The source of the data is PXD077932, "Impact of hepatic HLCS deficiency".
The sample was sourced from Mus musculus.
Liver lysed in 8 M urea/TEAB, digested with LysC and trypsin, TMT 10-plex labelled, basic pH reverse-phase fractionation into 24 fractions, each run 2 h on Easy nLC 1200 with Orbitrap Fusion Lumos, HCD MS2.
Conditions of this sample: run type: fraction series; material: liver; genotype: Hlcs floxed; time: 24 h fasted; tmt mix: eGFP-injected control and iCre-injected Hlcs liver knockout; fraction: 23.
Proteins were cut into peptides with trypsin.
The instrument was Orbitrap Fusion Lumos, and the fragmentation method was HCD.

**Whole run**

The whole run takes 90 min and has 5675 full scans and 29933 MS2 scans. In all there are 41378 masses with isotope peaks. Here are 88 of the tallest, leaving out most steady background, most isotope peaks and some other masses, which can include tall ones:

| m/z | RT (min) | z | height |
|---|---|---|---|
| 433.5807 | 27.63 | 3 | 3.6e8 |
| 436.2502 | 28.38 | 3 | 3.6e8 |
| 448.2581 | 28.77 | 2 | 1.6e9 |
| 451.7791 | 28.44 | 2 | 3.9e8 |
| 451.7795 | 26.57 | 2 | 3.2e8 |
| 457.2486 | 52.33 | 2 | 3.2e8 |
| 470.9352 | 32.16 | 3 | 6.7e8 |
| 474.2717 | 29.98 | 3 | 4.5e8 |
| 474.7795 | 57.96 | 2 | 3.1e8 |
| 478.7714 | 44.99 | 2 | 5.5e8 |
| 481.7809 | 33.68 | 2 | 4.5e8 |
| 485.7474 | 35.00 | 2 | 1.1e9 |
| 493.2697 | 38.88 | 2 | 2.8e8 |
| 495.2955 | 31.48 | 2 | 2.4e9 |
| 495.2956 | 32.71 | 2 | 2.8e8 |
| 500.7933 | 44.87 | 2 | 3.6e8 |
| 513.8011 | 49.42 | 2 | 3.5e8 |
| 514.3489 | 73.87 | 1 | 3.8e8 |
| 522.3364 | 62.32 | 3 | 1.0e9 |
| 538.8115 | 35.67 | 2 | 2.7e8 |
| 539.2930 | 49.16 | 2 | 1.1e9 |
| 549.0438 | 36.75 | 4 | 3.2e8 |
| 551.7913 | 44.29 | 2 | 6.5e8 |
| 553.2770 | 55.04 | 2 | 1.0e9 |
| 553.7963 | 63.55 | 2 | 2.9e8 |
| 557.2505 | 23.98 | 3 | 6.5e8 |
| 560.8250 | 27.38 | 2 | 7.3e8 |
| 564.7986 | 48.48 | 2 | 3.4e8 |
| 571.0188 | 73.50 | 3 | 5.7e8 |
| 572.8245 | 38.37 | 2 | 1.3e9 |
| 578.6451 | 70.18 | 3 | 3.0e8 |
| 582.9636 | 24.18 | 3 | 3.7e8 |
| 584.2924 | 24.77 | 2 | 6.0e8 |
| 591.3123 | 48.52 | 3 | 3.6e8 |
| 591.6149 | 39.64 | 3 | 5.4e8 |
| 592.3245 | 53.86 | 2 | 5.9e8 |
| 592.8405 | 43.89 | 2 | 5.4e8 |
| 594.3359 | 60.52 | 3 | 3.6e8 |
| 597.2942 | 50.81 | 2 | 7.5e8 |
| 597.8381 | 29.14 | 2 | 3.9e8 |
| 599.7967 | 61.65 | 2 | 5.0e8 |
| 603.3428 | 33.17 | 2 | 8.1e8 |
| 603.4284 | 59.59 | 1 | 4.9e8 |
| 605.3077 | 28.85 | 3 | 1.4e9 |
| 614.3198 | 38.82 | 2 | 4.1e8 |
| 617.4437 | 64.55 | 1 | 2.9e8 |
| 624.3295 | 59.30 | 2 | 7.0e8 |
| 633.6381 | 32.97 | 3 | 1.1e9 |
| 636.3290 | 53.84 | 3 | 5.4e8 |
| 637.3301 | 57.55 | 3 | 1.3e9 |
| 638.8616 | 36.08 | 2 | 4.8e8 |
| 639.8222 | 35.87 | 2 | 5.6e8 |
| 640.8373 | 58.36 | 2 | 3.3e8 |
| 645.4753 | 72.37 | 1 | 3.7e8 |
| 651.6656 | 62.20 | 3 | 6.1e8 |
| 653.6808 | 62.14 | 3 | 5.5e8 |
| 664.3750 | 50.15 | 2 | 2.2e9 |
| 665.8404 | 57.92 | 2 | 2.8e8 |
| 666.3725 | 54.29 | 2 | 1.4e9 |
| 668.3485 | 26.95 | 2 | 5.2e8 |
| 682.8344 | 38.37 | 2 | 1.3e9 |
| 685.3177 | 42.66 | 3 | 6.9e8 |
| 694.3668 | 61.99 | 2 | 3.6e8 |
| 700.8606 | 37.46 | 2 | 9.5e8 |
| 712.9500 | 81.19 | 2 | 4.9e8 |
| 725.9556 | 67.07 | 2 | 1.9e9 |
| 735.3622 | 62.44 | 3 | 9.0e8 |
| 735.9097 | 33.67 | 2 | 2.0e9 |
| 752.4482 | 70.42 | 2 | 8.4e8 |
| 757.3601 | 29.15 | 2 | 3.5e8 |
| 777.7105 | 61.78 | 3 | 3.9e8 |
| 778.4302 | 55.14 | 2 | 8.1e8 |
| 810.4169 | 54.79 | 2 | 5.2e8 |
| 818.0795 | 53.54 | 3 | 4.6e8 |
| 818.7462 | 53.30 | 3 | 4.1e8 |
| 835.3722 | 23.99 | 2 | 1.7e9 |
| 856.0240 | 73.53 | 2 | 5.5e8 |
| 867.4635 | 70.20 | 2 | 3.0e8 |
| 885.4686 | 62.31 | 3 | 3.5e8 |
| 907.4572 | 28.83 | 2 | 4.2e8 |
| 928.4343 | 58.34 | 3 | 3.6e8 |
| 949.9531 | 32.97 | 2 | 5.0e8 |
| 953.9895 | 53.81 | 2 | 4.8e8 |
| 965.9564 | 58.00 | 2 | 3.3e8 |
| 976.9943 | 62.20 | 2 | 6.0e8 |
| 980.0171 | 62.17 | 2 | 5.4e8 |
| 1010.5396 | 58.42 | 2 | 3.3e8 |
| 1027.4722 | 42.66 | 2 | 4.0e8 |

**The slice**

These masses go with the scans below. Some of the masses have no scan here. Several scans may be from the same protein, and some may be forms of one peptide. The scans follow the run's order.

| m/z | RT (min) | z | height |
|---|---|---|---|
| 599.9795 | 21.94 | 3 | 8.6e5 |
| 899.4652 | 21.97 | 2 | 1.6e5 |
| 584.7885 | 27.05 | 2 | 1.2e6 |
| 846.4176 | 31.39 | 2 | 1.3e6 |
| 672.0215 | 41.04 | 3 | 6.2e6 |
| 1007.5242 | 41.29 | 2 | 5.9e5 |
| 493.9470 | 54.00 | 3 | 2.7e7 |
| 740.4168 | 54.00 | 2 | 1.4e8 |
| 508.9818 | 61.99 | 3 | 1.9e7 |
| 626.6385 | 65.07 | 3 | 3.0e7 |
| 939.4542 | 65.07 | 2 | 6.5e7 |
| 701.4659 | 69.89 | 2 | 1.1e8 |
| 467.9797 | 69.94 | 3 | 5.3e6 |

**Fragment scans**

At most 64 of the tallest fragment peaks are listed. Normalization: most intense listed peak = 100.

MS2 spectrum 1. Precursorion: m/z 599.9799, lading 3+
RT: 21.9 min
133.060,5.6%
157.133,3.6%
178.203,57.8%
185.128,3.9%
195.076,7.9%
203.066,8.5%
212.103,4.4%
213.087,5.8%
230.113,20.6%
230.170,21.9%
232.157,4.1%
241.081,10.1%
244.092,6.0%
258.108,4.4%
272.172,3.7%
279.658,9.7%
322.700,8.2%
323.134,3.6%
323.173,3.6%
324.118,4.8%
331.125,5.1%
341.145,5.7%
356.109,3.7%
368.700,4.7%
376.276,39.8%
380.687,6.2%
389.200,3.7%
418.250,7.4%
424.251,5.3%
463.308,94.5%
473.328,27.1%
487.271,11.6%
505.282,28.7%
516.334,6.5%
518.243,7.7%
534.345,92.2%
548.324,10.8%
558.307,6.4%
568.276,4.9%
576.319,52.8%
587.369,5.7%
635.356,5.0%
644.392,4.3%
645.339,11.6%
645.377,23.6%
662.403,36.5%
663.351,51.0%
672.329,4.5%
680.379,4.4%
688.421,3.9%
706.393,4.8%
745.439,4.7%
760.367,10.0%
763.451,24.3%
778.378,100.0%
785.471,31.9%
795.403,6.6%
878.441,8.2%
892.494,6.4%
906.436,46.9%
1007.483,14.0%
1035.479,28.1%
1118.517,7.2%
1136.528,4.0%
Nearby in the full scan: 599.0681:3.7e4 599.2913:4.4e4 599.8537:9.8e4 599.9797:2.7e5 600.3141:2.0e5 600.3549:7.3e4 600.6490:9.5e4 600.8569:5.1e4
Best match: [+229.1629]-TSSASDQETQASK[+229.1629] (very strong)
Ion assignments:
376.276: y1
463.308: y2
232.157: y2++
534.345: y3
662.403: y4
763.451: y5
892.494: y6
418.250: b2
505.282: b3
576.319: b4
663.351: b5
778.378: b6
906.436: b7
1035.479: b8
1136.528: b9
516.334: y3-H2O
644.392: y4-H2O
645.377: y4-NH3
322.700: y4-H2O++
745.439: y5-H2O
487.271: b3-H2O
558.307: b4-H2O
645.339: b5-H2O
760.367: b6-H2O
1118.517: b9-H2O
548.324: a4
635.356: a5
878.441: a7
1007.483: a8
203.066: int. SD
212.103: int. TQ-H2O
230.113: int. TQ
244.092: int. DQ
258.108: int. QE
331.125: int. SDQ
230.170: cleaved tag

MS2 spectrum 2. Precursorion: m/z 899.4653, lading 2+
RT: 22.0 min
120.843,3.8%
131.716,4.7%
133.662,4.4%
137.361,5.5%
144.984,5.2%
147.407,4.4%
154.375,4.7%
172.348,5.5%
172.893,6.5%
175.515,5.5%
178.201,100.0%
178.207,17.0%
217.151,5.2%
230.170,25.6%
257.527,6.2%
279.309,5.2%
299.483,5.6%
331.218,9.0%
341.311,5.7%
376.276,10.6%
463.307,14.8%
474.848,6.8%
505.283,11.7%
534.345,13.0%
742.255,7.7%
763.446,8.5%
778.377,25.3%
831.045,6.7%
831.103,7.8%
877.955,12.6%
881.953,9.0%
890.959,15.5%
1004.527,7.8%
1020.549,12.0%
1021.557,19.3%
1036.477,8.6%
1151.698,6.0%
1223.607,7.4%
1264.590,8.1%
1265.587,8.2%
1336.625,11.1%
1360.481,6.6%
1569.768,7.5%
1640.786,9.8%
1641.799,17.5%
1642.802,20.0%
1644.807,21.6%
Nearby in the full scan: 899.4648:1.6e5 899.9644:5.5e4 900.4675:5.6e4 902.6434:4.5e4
Same neutral mass as scan 1, in a different charge state and at about the same time. Recurring here: that scan's b3, b6, y1, y2, y3 and y5.
Best match: [+229.1629]-TSSASDQETQASK[+229.1629] (very strong)
Ion assignments:
376.276: y1
463.307: y2
534.345: y3
763.446: y5
1020.549: y7
331.218: b1
505.283: b3
778.377: b6
1264.590: b10
890.959: precursor-NH3++
230.170: cleaved tag
1265.587: b10 isotope

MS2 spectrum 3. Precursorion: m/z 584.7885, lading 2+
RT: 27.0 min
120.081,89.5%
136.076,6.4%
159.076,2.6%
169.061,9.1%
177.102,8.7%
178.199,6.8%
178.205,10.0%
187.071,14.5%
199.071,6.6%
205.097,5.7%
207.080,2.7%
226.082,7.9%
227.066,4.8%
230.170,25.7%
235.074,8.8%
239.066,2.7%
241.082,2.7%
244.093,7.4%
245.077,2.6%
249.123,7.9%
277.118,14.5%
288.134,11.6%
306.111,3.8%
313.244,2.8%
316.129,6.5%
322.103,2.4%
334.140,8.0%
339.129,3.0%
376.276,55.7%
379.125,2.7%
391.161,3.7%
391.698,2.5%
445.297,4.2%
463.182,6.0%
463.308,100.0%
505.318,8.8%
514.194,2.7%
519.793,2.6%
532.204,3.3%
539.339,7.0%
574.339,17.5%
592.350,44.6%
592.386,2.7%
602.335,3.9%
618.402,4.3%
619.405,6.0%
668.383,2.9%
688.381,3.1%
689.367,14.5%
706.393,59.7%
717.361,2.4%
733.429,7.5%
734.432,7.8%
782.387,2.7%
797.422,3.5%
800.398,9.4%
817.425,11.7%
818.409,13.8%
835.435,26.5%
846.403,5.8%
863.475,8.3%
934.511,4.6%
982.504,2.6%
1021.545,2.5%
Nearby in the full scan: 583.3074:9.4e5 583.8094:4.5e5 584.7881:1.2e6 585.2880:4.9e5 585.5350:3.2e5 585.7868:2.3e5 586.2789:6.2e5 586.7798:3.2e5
Best match: EGFENESK[+229.1629] (very strong)
Ion assignments:
376.276: y1
463.308: y2
592.350: y3
706.393: y4
835.435: y5
982.504: y6
187.071: b2
334.140: b3
463.182: b4
445.297: y2-H2O
574.339: y3-H2O
688.381: y4-H2O
689.367: y4-NH3
817.425: y5-H2O
818.409: y5-NH3
169.061: b2-H2O
316.129: b3-H2O
159.076: a2
177.102: int. GF-CO
205.097: int. GF
226.082: int. EN-H2O
244.093: int. EN
249.123: int. FE-CO
277.118: int. FE
391.161: int. FEN
120.081: F immonium
230.170: cleaved tag

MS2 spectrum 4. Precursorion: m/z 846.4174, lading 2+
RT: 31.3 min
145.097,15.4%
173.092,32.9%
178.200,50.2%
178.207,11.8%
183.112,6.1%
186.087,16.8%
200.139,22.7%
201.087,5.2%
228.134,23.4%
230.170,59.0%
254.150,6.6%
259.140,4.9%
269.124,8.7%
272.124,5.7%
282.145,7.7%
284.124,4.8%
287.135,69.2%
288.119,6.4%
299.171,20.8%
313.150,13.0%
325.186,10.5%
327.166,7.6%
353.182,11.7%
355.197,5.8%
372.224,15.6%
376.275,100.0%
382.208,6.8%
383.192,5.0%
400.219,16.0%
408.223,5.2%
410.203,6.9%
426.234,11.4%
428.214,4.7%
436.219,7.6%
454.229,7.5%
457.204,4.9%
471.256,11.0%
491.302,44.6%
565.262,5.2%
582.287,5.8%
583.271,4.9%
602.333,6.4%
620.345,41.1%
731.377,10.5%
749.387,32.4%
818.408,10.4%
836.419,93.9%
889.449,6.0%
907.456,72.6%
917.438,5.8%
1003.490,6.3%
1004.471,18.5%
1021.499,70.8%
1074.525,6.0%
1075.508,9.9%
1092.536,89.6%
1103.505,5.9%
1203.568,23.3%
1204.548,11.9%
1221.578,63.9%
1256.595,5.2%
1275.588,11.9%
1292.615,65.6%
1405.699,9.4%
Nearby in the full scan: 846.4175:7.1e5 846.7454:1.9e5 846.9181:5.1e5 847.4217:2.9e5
Best match: TANLAEANASEEDK[+229.1629] (very strong)
Ion assignments:
376.275: y1
491.302: y2
620.345: y3
749.387: y4
836.419: y5
907.456: y6
1021.499: y7
1092.536: y8
1221.578: y9
1292.615: y10
1405.699: y11
173.092: b2
287.135: b3
400.219: b4
471.256: b5
602.333: y3-H2O
731.377: y4-H2O
818.408: y5-H2O
889.449: y6-H2O
1003.490: y7-H2O
1004.471: y7-NH3
1074.525: y8-H2O
1075.508: y8-NH3
1203.568: y9-H2O
1204.548: y9-NH3
1275.588: y10-NH3
269.124: b3-H2O
382.208: b4-H2O
383.192: b4-NH3
454.229: b5-NH3
582.287: b6-H2O
583.271: b6-NH3
145.097: a2
259.140: a3
372.224: a4
186.087: int. AN
200.139: int. NL-CO
201.087: int. AE
228.134: int. NL
272.124: int. AEA
288.119: int. ASE
299.171: int. ANL
428.214: int. NLAE
230.170: cleaved tag

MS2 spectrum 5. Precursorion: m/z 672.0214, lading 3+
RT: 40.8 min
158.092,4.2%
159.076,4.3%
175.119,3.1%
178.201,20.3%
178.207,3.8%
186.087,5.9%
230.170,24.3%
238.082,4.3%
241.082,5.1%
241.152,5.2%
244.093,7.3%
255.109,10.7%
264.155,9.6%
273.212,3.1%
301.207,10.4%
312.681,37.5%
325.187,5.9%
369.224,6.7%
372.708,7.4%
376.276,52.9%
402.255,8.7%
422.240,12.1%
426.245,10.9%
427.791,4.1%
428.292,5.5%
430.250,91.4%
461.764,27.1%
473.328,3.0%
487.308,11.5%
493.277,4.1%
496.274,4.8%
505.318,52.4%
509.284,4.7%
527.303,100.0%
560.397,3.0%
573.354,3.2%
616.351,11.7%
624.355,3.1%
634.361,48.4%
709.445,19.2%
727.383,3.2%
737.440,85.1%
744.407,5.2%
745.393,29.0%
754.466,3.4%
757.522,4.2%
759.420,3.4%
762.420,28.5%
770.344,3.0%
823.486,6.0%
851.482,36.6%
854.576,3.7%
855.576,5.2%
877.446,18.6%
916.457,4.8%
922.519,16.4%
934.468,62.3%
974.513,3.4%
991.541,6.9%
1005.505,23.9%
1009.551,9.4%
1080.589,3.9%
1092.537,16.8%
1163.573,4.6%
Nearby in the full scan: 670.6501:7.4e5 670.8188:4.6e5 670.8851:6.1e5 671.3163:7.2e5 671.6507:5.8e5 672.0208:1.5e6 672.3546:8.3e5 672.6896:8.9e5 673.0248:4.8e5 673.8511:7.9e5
Best match: [+229.1629]-AEPPLNASAGDQEEK[+229.1629] (very strong)
Ion assignments:
376.276: y1
505.318: y2
634.361: y3
762.420: y4
877.446: y5
934.468: y6
1005.505: y7
1092.537: y8
1163.573: y9
301.207: b1
430.250: b2
527.303: b3
624.355: b4
737.440: b5
851.482: b6
922.519: b7
1009.551: b8
1080.589: b9
487.308: y2-H2O
616.351: y3-H2O
744.407: y4-H2O
745.393: y4-NH3
372.708: y4-H2O++
916.457: y6-H2O
991.541: b8-H2O
273.212: a1
402.255: a2
709.445: a5
823.486: a6
158.092: int. NA-CO
159.076: int. AS
186.087: int. NA
244.093: int. DQ
325.187: int. PLN
422.240: int. PPLN
493.277: int. PPLNA
230.170: cleaved tag

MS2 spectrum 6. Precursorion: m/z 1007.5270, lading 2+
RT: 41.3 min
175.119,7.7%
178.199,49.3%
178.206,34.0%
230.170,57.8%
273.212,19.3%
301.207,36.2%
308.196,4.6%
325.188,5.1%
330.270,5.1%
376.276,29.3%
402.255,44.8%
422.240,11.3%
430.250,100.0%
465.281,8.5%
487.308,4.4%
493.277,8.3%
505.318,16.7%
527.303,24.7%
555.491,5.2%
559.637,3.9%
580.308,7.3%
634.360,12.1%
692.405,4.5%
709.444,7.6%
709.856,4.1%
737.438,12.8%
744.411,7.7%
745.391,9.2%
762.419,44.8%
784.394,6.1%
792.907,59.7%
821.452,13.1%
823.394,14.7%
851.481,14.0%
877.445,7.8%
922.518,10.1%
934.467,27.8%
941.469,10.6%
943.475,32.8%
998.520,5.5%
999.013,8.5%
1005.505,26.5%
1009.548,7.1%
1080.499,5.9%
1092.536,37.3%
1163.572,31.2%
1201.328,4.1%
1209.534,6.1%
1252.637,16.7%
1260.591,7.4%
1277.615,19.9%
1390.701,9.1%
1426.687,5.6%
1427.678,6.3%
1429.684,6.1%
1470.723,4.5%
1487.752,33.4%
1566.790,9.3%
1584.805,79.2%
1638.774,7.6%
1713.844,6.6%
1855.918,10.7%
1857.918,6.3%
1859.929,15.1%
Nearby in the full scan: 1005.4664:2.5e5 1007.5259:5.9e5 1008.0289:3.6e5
Same neutral mass as scan 5, in a different charge state. Recurring here: scan 5's y2, y3, y4, y5, y6, y7, y8 and y9.
Best match: [+229.1629]-AEPPLNASAGDQEEK[+229.1629] (very strong)
Ion assignments:
376.276: y1
505.318: y2
634.360: y3
762.419: y4
877.445: y5
934.467: y6
1005.505: y7
1092.536: y8
1163.572: y9
1277.615: y10
1390.701: y11
1487.752: y12
1584.805: y13
792.907: y13++
1713.844: y14
301.207: b1
430.250: b2
527.303: b3
737.438: b5
851.481: b6
922.518: b7
1009.548: b8
1252.637: b11
1638.774: b14
487.308: y2-H2O
744.411: y4-H2O
745.391: y4-NH3
1260.591: y10-NH3
1470.723: y12-NH3
1566.790: y13-H2O
784.394: y13-NH3++
273.212: a1
402.255: a2
709.444: a5
998.520: precursor-H2O++
999.013: precursor-NH3++
308.196: int. PPL
325.188: int. PLN
422.240: int. PPLN
493.277: int. PPLNA
580.308: int. PPLNAS
230.170: cleaved tag

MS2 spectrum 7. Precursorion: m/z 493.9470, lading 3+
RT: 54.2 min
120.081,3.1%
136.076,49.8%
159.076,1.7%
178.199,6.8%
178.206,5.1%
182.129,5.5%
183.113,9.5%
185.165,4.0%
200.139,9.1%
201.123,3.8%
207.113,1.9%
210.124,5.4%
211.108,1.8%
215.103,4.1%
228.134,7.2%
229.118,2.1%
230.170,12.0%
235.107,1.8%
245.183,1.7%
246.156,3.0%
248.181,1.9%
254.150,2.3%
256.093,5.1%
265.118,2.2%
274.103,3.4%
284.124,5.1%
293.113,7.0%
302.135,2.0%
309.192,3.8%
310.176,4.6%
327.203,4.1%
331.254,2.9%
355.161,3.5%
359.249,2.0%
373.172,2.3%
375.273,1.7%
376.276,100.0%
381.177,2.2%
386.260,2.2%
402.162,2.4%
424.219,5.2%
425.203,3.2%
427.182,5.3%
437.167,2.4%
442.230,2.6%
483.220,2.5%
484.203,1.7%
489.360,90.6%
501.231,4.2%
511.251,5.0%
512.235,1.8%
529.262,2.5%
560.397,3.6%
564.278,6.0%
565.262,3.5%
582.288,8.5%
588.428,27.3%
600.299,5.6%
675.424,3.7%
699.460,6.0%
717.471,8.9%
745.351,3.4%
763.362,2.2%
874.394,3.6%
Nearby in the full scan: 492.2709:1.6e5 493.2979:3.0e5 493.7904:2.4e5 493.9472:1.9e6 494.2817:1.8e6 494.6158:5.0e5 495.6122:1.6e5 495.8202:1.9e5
Best match: QVVDSAYEVIK[+229.1629] (very strong)
Ion assignments:
376.276: y1
489.360: y2
245.183: y2++
588.428: y3
717.471: y4
228.134: b2
327.203: b3
442.230: b4
529.262: b5
600.299: b6
763.362: b7
359.249: y1-NH3
699.460: y4-H2O
210.124: b2-H2O
211.108: b2-NH3
309.192: b3-H2O
310.176: b3-NH3
424.219: b4-H2O
425.203: b4-NH3
511.251: b5-H2O
512.235: b5-NH3
582.288: b6-H2O
745.351: b7-H2O
874.394: b8-H2O
200.139: a2
159.076: int. SA
201.123: int. EV-CO
207.113: int. AY-CO
215.103: int. VD
229.118: int. EV
235.107: int. AY
256.093: int. DSA-H2O
265.118: int. YE-CO
274.103: int. DSA
284.124: int. VDS-H2O
293.113: int. YE
302.135: int. VDS
373.172: int. VDSA
437.167: int. DSAY
136.076: Y immonium
230.170: cleaved tag

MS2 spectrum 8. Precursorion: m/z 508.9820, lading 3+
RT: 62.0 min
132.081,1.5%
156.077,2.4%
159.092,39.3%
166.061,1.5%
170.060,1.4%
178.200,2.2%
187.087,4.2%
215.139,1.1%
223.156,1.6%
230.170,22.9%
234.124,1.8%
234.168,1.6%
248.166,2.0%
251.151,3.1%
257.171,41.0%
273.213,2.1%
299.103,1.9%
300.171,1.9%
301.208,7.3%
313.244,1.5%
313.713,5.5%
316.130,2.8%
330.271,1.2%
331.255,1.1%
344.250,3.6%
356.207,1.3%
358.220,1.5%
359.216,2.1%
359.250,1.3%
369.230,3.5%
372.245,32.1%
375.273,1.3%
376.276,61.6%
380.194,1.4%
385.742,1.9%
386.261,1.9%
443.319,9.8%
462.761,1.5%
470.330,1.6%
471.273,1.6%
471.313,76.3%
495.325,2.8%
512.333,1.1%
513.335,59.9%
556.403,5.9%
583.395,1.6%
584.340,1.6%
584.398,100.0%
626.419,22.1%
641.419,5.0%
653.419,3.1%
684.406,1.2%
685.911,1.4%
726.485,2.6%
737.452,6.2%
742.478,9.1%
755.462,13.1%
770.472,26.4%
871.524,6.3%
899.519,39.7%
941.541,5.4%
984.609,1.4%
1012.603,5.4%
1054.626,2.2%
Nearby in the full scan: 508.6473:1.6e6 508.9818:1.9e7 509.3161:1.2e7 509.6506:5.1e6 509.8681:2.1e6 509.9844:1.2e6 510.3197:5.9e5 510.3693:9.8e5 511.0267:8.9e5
Best match: [+229.1629]-AAVLWELHK[+229.1629] (very strong)
Ion assignments:
376.276: y1
513.335: y2
257.171: y2++
626.419: y3
313.713: y3++
755.462: y4
941.541: y5
471.273: y5++
1054.626: y6
301.208: b1
372.245: b2
471.313: b3
584.398: b4
770.472: b5
899.519: b6
1012.603: b7
359.250: y1-NH3
495.325: y2-H2O
737.452: y4-H2O
369.230: y4-H2O++
462.761: y5-NH3++
273.213: a1
344.250: a2
443.319: a3
556.403: a4
742.478: a5
871.524: a6
984.609: a7
223.156: int. LH-CO
251.151: int. LH
300.171: int. LW
316.130: int. WE
380.194: int. ELH
159.092: W immonium
230.170: cleaved tag

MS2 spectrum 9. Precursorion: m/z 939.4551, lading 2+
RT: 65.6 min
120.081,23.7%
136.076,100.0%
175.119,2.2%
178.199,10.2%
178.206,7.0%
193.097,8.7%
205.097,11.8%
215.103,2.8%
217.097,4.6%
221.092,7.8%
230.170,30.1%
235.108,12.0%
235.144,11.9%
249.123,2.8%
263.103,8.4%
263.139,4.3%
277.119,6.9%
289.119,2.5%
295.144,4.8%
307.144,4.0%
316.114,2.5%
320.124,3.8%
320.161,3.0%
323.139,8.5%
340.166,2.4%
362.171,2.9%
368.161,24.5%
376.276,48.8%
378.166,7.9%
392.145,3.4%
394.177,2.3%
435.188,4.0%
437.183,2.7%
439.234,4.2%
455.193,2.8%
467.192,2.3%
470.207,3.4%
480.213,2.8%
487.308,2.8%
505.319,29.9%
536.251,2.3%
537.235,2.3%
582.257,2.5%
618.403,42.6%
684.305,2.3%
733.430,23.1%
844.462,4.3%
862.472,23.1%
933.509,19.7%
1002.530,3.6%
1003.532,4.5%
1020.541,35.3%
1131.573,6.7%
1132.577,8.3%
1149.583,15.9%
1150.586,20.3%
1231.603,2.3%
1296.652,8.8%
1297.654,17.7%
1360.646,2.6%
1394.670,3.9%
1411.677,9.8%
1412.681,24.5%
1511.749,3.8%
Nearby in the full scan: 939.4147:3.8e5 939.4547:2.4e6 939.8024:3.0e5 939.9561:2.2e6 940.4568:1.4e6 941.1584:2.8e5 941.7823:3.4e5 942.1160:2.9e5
Best match: FGYVDFESAEDLEK[+229.1629] (very strong)
Ion assignments:
376.276: y1
505.319: y2
618.403: y3
733.430: y4
862.472: y5
933.509: y6
1020.541: y7
1149.583: y8
1296.652: y9
1411.677: y10
205.097: b2
368.161: b3
582.257: b5
487.308: y2-H2O
844.462: y5-H2O
1002.530: y7-H2O
1131.573: y8-H2O
340.166: a3
193.097: int. GY-CO
215.103: int. VD
221.092: int. GY
235.108: int. DF-CO
235.144: int. YV-CO
249.123: int. FE-CO
263.103: int. DF
263.139: int. YV
277.119: int. FE
316.114: int. AED
320.161: int. GYV
362.171: int. VDF
378.166: int. YVD
392.145: int. DFE
435.188: int. GYVD
120.081: F immonium
136.076: Y immonium
230.170: cleaved tag
1003.532: y7-H2O isotope
1132.577: y8-H2O isotope
1150.586: y8 isotope

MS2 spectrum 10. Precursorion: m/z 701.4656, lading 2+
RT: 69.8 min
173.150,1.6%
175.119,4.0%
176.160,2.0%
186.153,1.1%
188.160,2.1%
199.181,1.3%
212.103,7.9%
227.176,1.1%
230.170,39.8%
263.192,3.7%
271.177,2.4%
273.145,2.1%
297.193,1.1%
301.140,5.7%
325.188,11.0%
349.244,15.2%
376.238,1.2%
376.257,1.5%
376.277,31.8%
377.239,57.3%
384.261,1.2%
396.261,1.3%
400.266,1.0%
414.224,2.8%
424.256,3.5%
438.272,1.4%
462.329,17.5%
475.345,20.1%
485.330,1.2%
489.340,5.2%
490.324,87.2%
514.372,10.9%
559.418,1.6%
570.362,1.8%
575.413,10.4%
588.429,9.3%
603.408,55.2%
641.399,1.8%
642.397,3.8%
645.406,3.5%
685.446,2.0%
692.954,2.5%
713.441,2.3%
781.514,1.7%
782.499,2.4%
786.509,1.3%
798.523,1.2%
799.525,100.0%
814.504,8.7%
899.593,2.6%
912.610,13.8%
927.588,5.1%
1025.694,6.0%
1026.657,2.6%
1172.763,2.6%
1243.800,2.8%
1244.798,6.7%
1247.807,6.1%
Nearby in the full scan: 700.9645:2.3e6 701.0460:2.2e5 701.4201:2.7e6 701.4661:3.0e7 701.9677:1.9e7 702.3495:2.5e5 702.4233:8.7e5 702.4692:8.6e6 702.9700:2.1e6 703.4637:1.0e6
Best match: [+229.1629]-FIIPNIVK[+229.1629] (very strong)
Ion assignments:
376.277: y1
475.345: y2
588.429: y3
799.525: y5
400.266: y5++
912.610: y6
1025.694: y7
377.239: b1
490.324: b2
603.408: b3
814.504: b5
927.588: b6
1026.657: b7
685.446: y4-NH3
782.499: y5-NH3
349.244: a1
462.329: a2
575.413: a3
786.509: a5
899.593: a6
692.954: precursor-NH3++
199.181: int. II-CO
212.103: int. PN
227.176: int. II
325.188: int. IPN
424.256: int. PNIV
438.272: int. IIPN
230.170: cleaved tag

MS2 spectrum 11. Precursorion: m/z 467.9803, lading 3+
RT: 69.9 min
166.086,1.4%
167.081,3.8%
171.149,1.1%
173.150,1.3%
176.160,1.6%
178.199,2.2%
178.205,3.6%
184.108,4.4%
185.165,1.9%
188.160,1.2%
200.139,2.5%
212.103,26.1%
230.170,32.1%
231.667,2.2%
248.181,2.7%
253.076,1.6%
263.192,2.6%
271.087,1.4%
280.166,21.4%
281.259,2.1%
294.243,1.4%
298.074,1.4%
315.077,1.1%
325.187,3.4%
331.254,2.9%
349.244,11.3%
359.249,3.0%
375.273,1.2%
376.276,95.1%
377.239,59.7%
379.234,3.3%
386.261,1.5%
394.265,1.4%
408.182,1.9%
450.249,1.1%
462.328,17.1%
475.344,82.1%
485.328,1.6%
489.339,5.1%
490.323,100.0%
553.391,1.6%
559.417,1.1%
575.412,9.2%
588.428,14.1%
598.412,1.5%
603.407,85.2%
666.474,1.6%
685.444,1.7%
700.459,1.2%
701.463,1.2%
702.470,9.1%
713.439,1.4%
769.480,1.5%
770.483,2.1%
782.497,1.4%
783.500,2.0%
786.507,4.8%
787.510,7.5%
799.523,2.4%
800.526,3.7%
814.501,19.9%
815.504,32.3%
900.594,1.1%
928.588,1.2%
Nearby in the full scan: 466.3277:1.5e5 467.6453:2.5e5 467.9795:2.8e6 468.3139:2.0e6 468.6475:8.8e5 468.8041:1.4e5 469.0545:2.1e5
Same neutral mass as scan 10, in a different charge state and at about the same time. The peaks in common include scan 10's b1, b2, b3, b5, y1, y2, y3 and y5.
Best match: [+229.1629]-FIIPNIVK[+229.1629] (very strong)
Ion assignments:
376.276: y1
475.344: y2
588.428: y3
702.470: y4
799.523: y5
377.239: b1
490.323: b2
603.407: b3
700.459: b4
814.501: b5
359.249: y1-NH3
685.444: y4-NH3
782.497: y5-NH3
349.244: a1
462.328: a2
575.412: a3
786.507: a5
701.463: precursor++
184.108: int. PN-CO
212.103: int. PN
325.187: int. IPN
230.170: cleaved tag

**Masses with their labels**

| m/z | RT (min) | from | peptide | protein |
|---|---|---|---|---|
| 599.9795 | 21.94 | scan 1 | [+229.1629]-TSSASDQETQASK[+229.1629] | Cdc42bpb |
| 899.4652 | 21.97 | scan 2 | [+229.1629]-TSSASDQETQASK[+229.1629] | Cdc42bpb |
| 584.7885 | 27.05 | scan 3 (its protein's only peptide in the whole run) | EGFENESK[+229.1629] | Gbp2 (rests on one peptide) |
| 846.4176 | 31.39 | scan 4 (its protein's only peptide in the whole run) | TANLAEANASEEDK[+229.1629] | Rbbp6 (rests on one peptide) |
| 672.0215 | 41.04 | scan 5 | [+229.1629]-AEPPLNASAGDQEEK[+229.1629] | Hyou1 |
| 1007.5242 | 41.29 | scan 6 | [+229.1629]-AEPPLNASAGDQEEK[+229.1629] | Hyou1 |
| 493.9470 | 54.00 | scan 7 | QVVDSAYEVIK[+229.1629] | Ldha |
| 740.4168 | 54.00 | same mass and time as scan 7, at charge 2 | QVVDSAYEVIK[+229.1629] | Ldha |
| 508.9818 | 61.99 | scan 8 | [+229.1629]-AAVLWELHK[+229.1629] | Adh1 |
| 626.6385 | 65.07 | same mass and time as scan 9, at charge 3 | FGYVDFESAEDLEK[+229.1629] | Ncl |
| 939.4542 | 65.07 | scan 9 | FGYVDFESAEDLEK[+229.1629] | Ncl |
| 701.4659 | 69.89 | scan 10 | [+229.1629]-FIIPNIVK[+229.1629] | Ldha |
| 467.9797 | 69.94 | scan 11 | [+229.1629]-FIIPNIVK[+229.1629] | Ldha |

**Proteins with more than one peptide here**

- Scans 7, 10 and 11: 2 peptides of L-lactate dehydrogenase A chain (Ldha, P06151). These scans cover residues 119-126 and 233-243 of its 332 residues.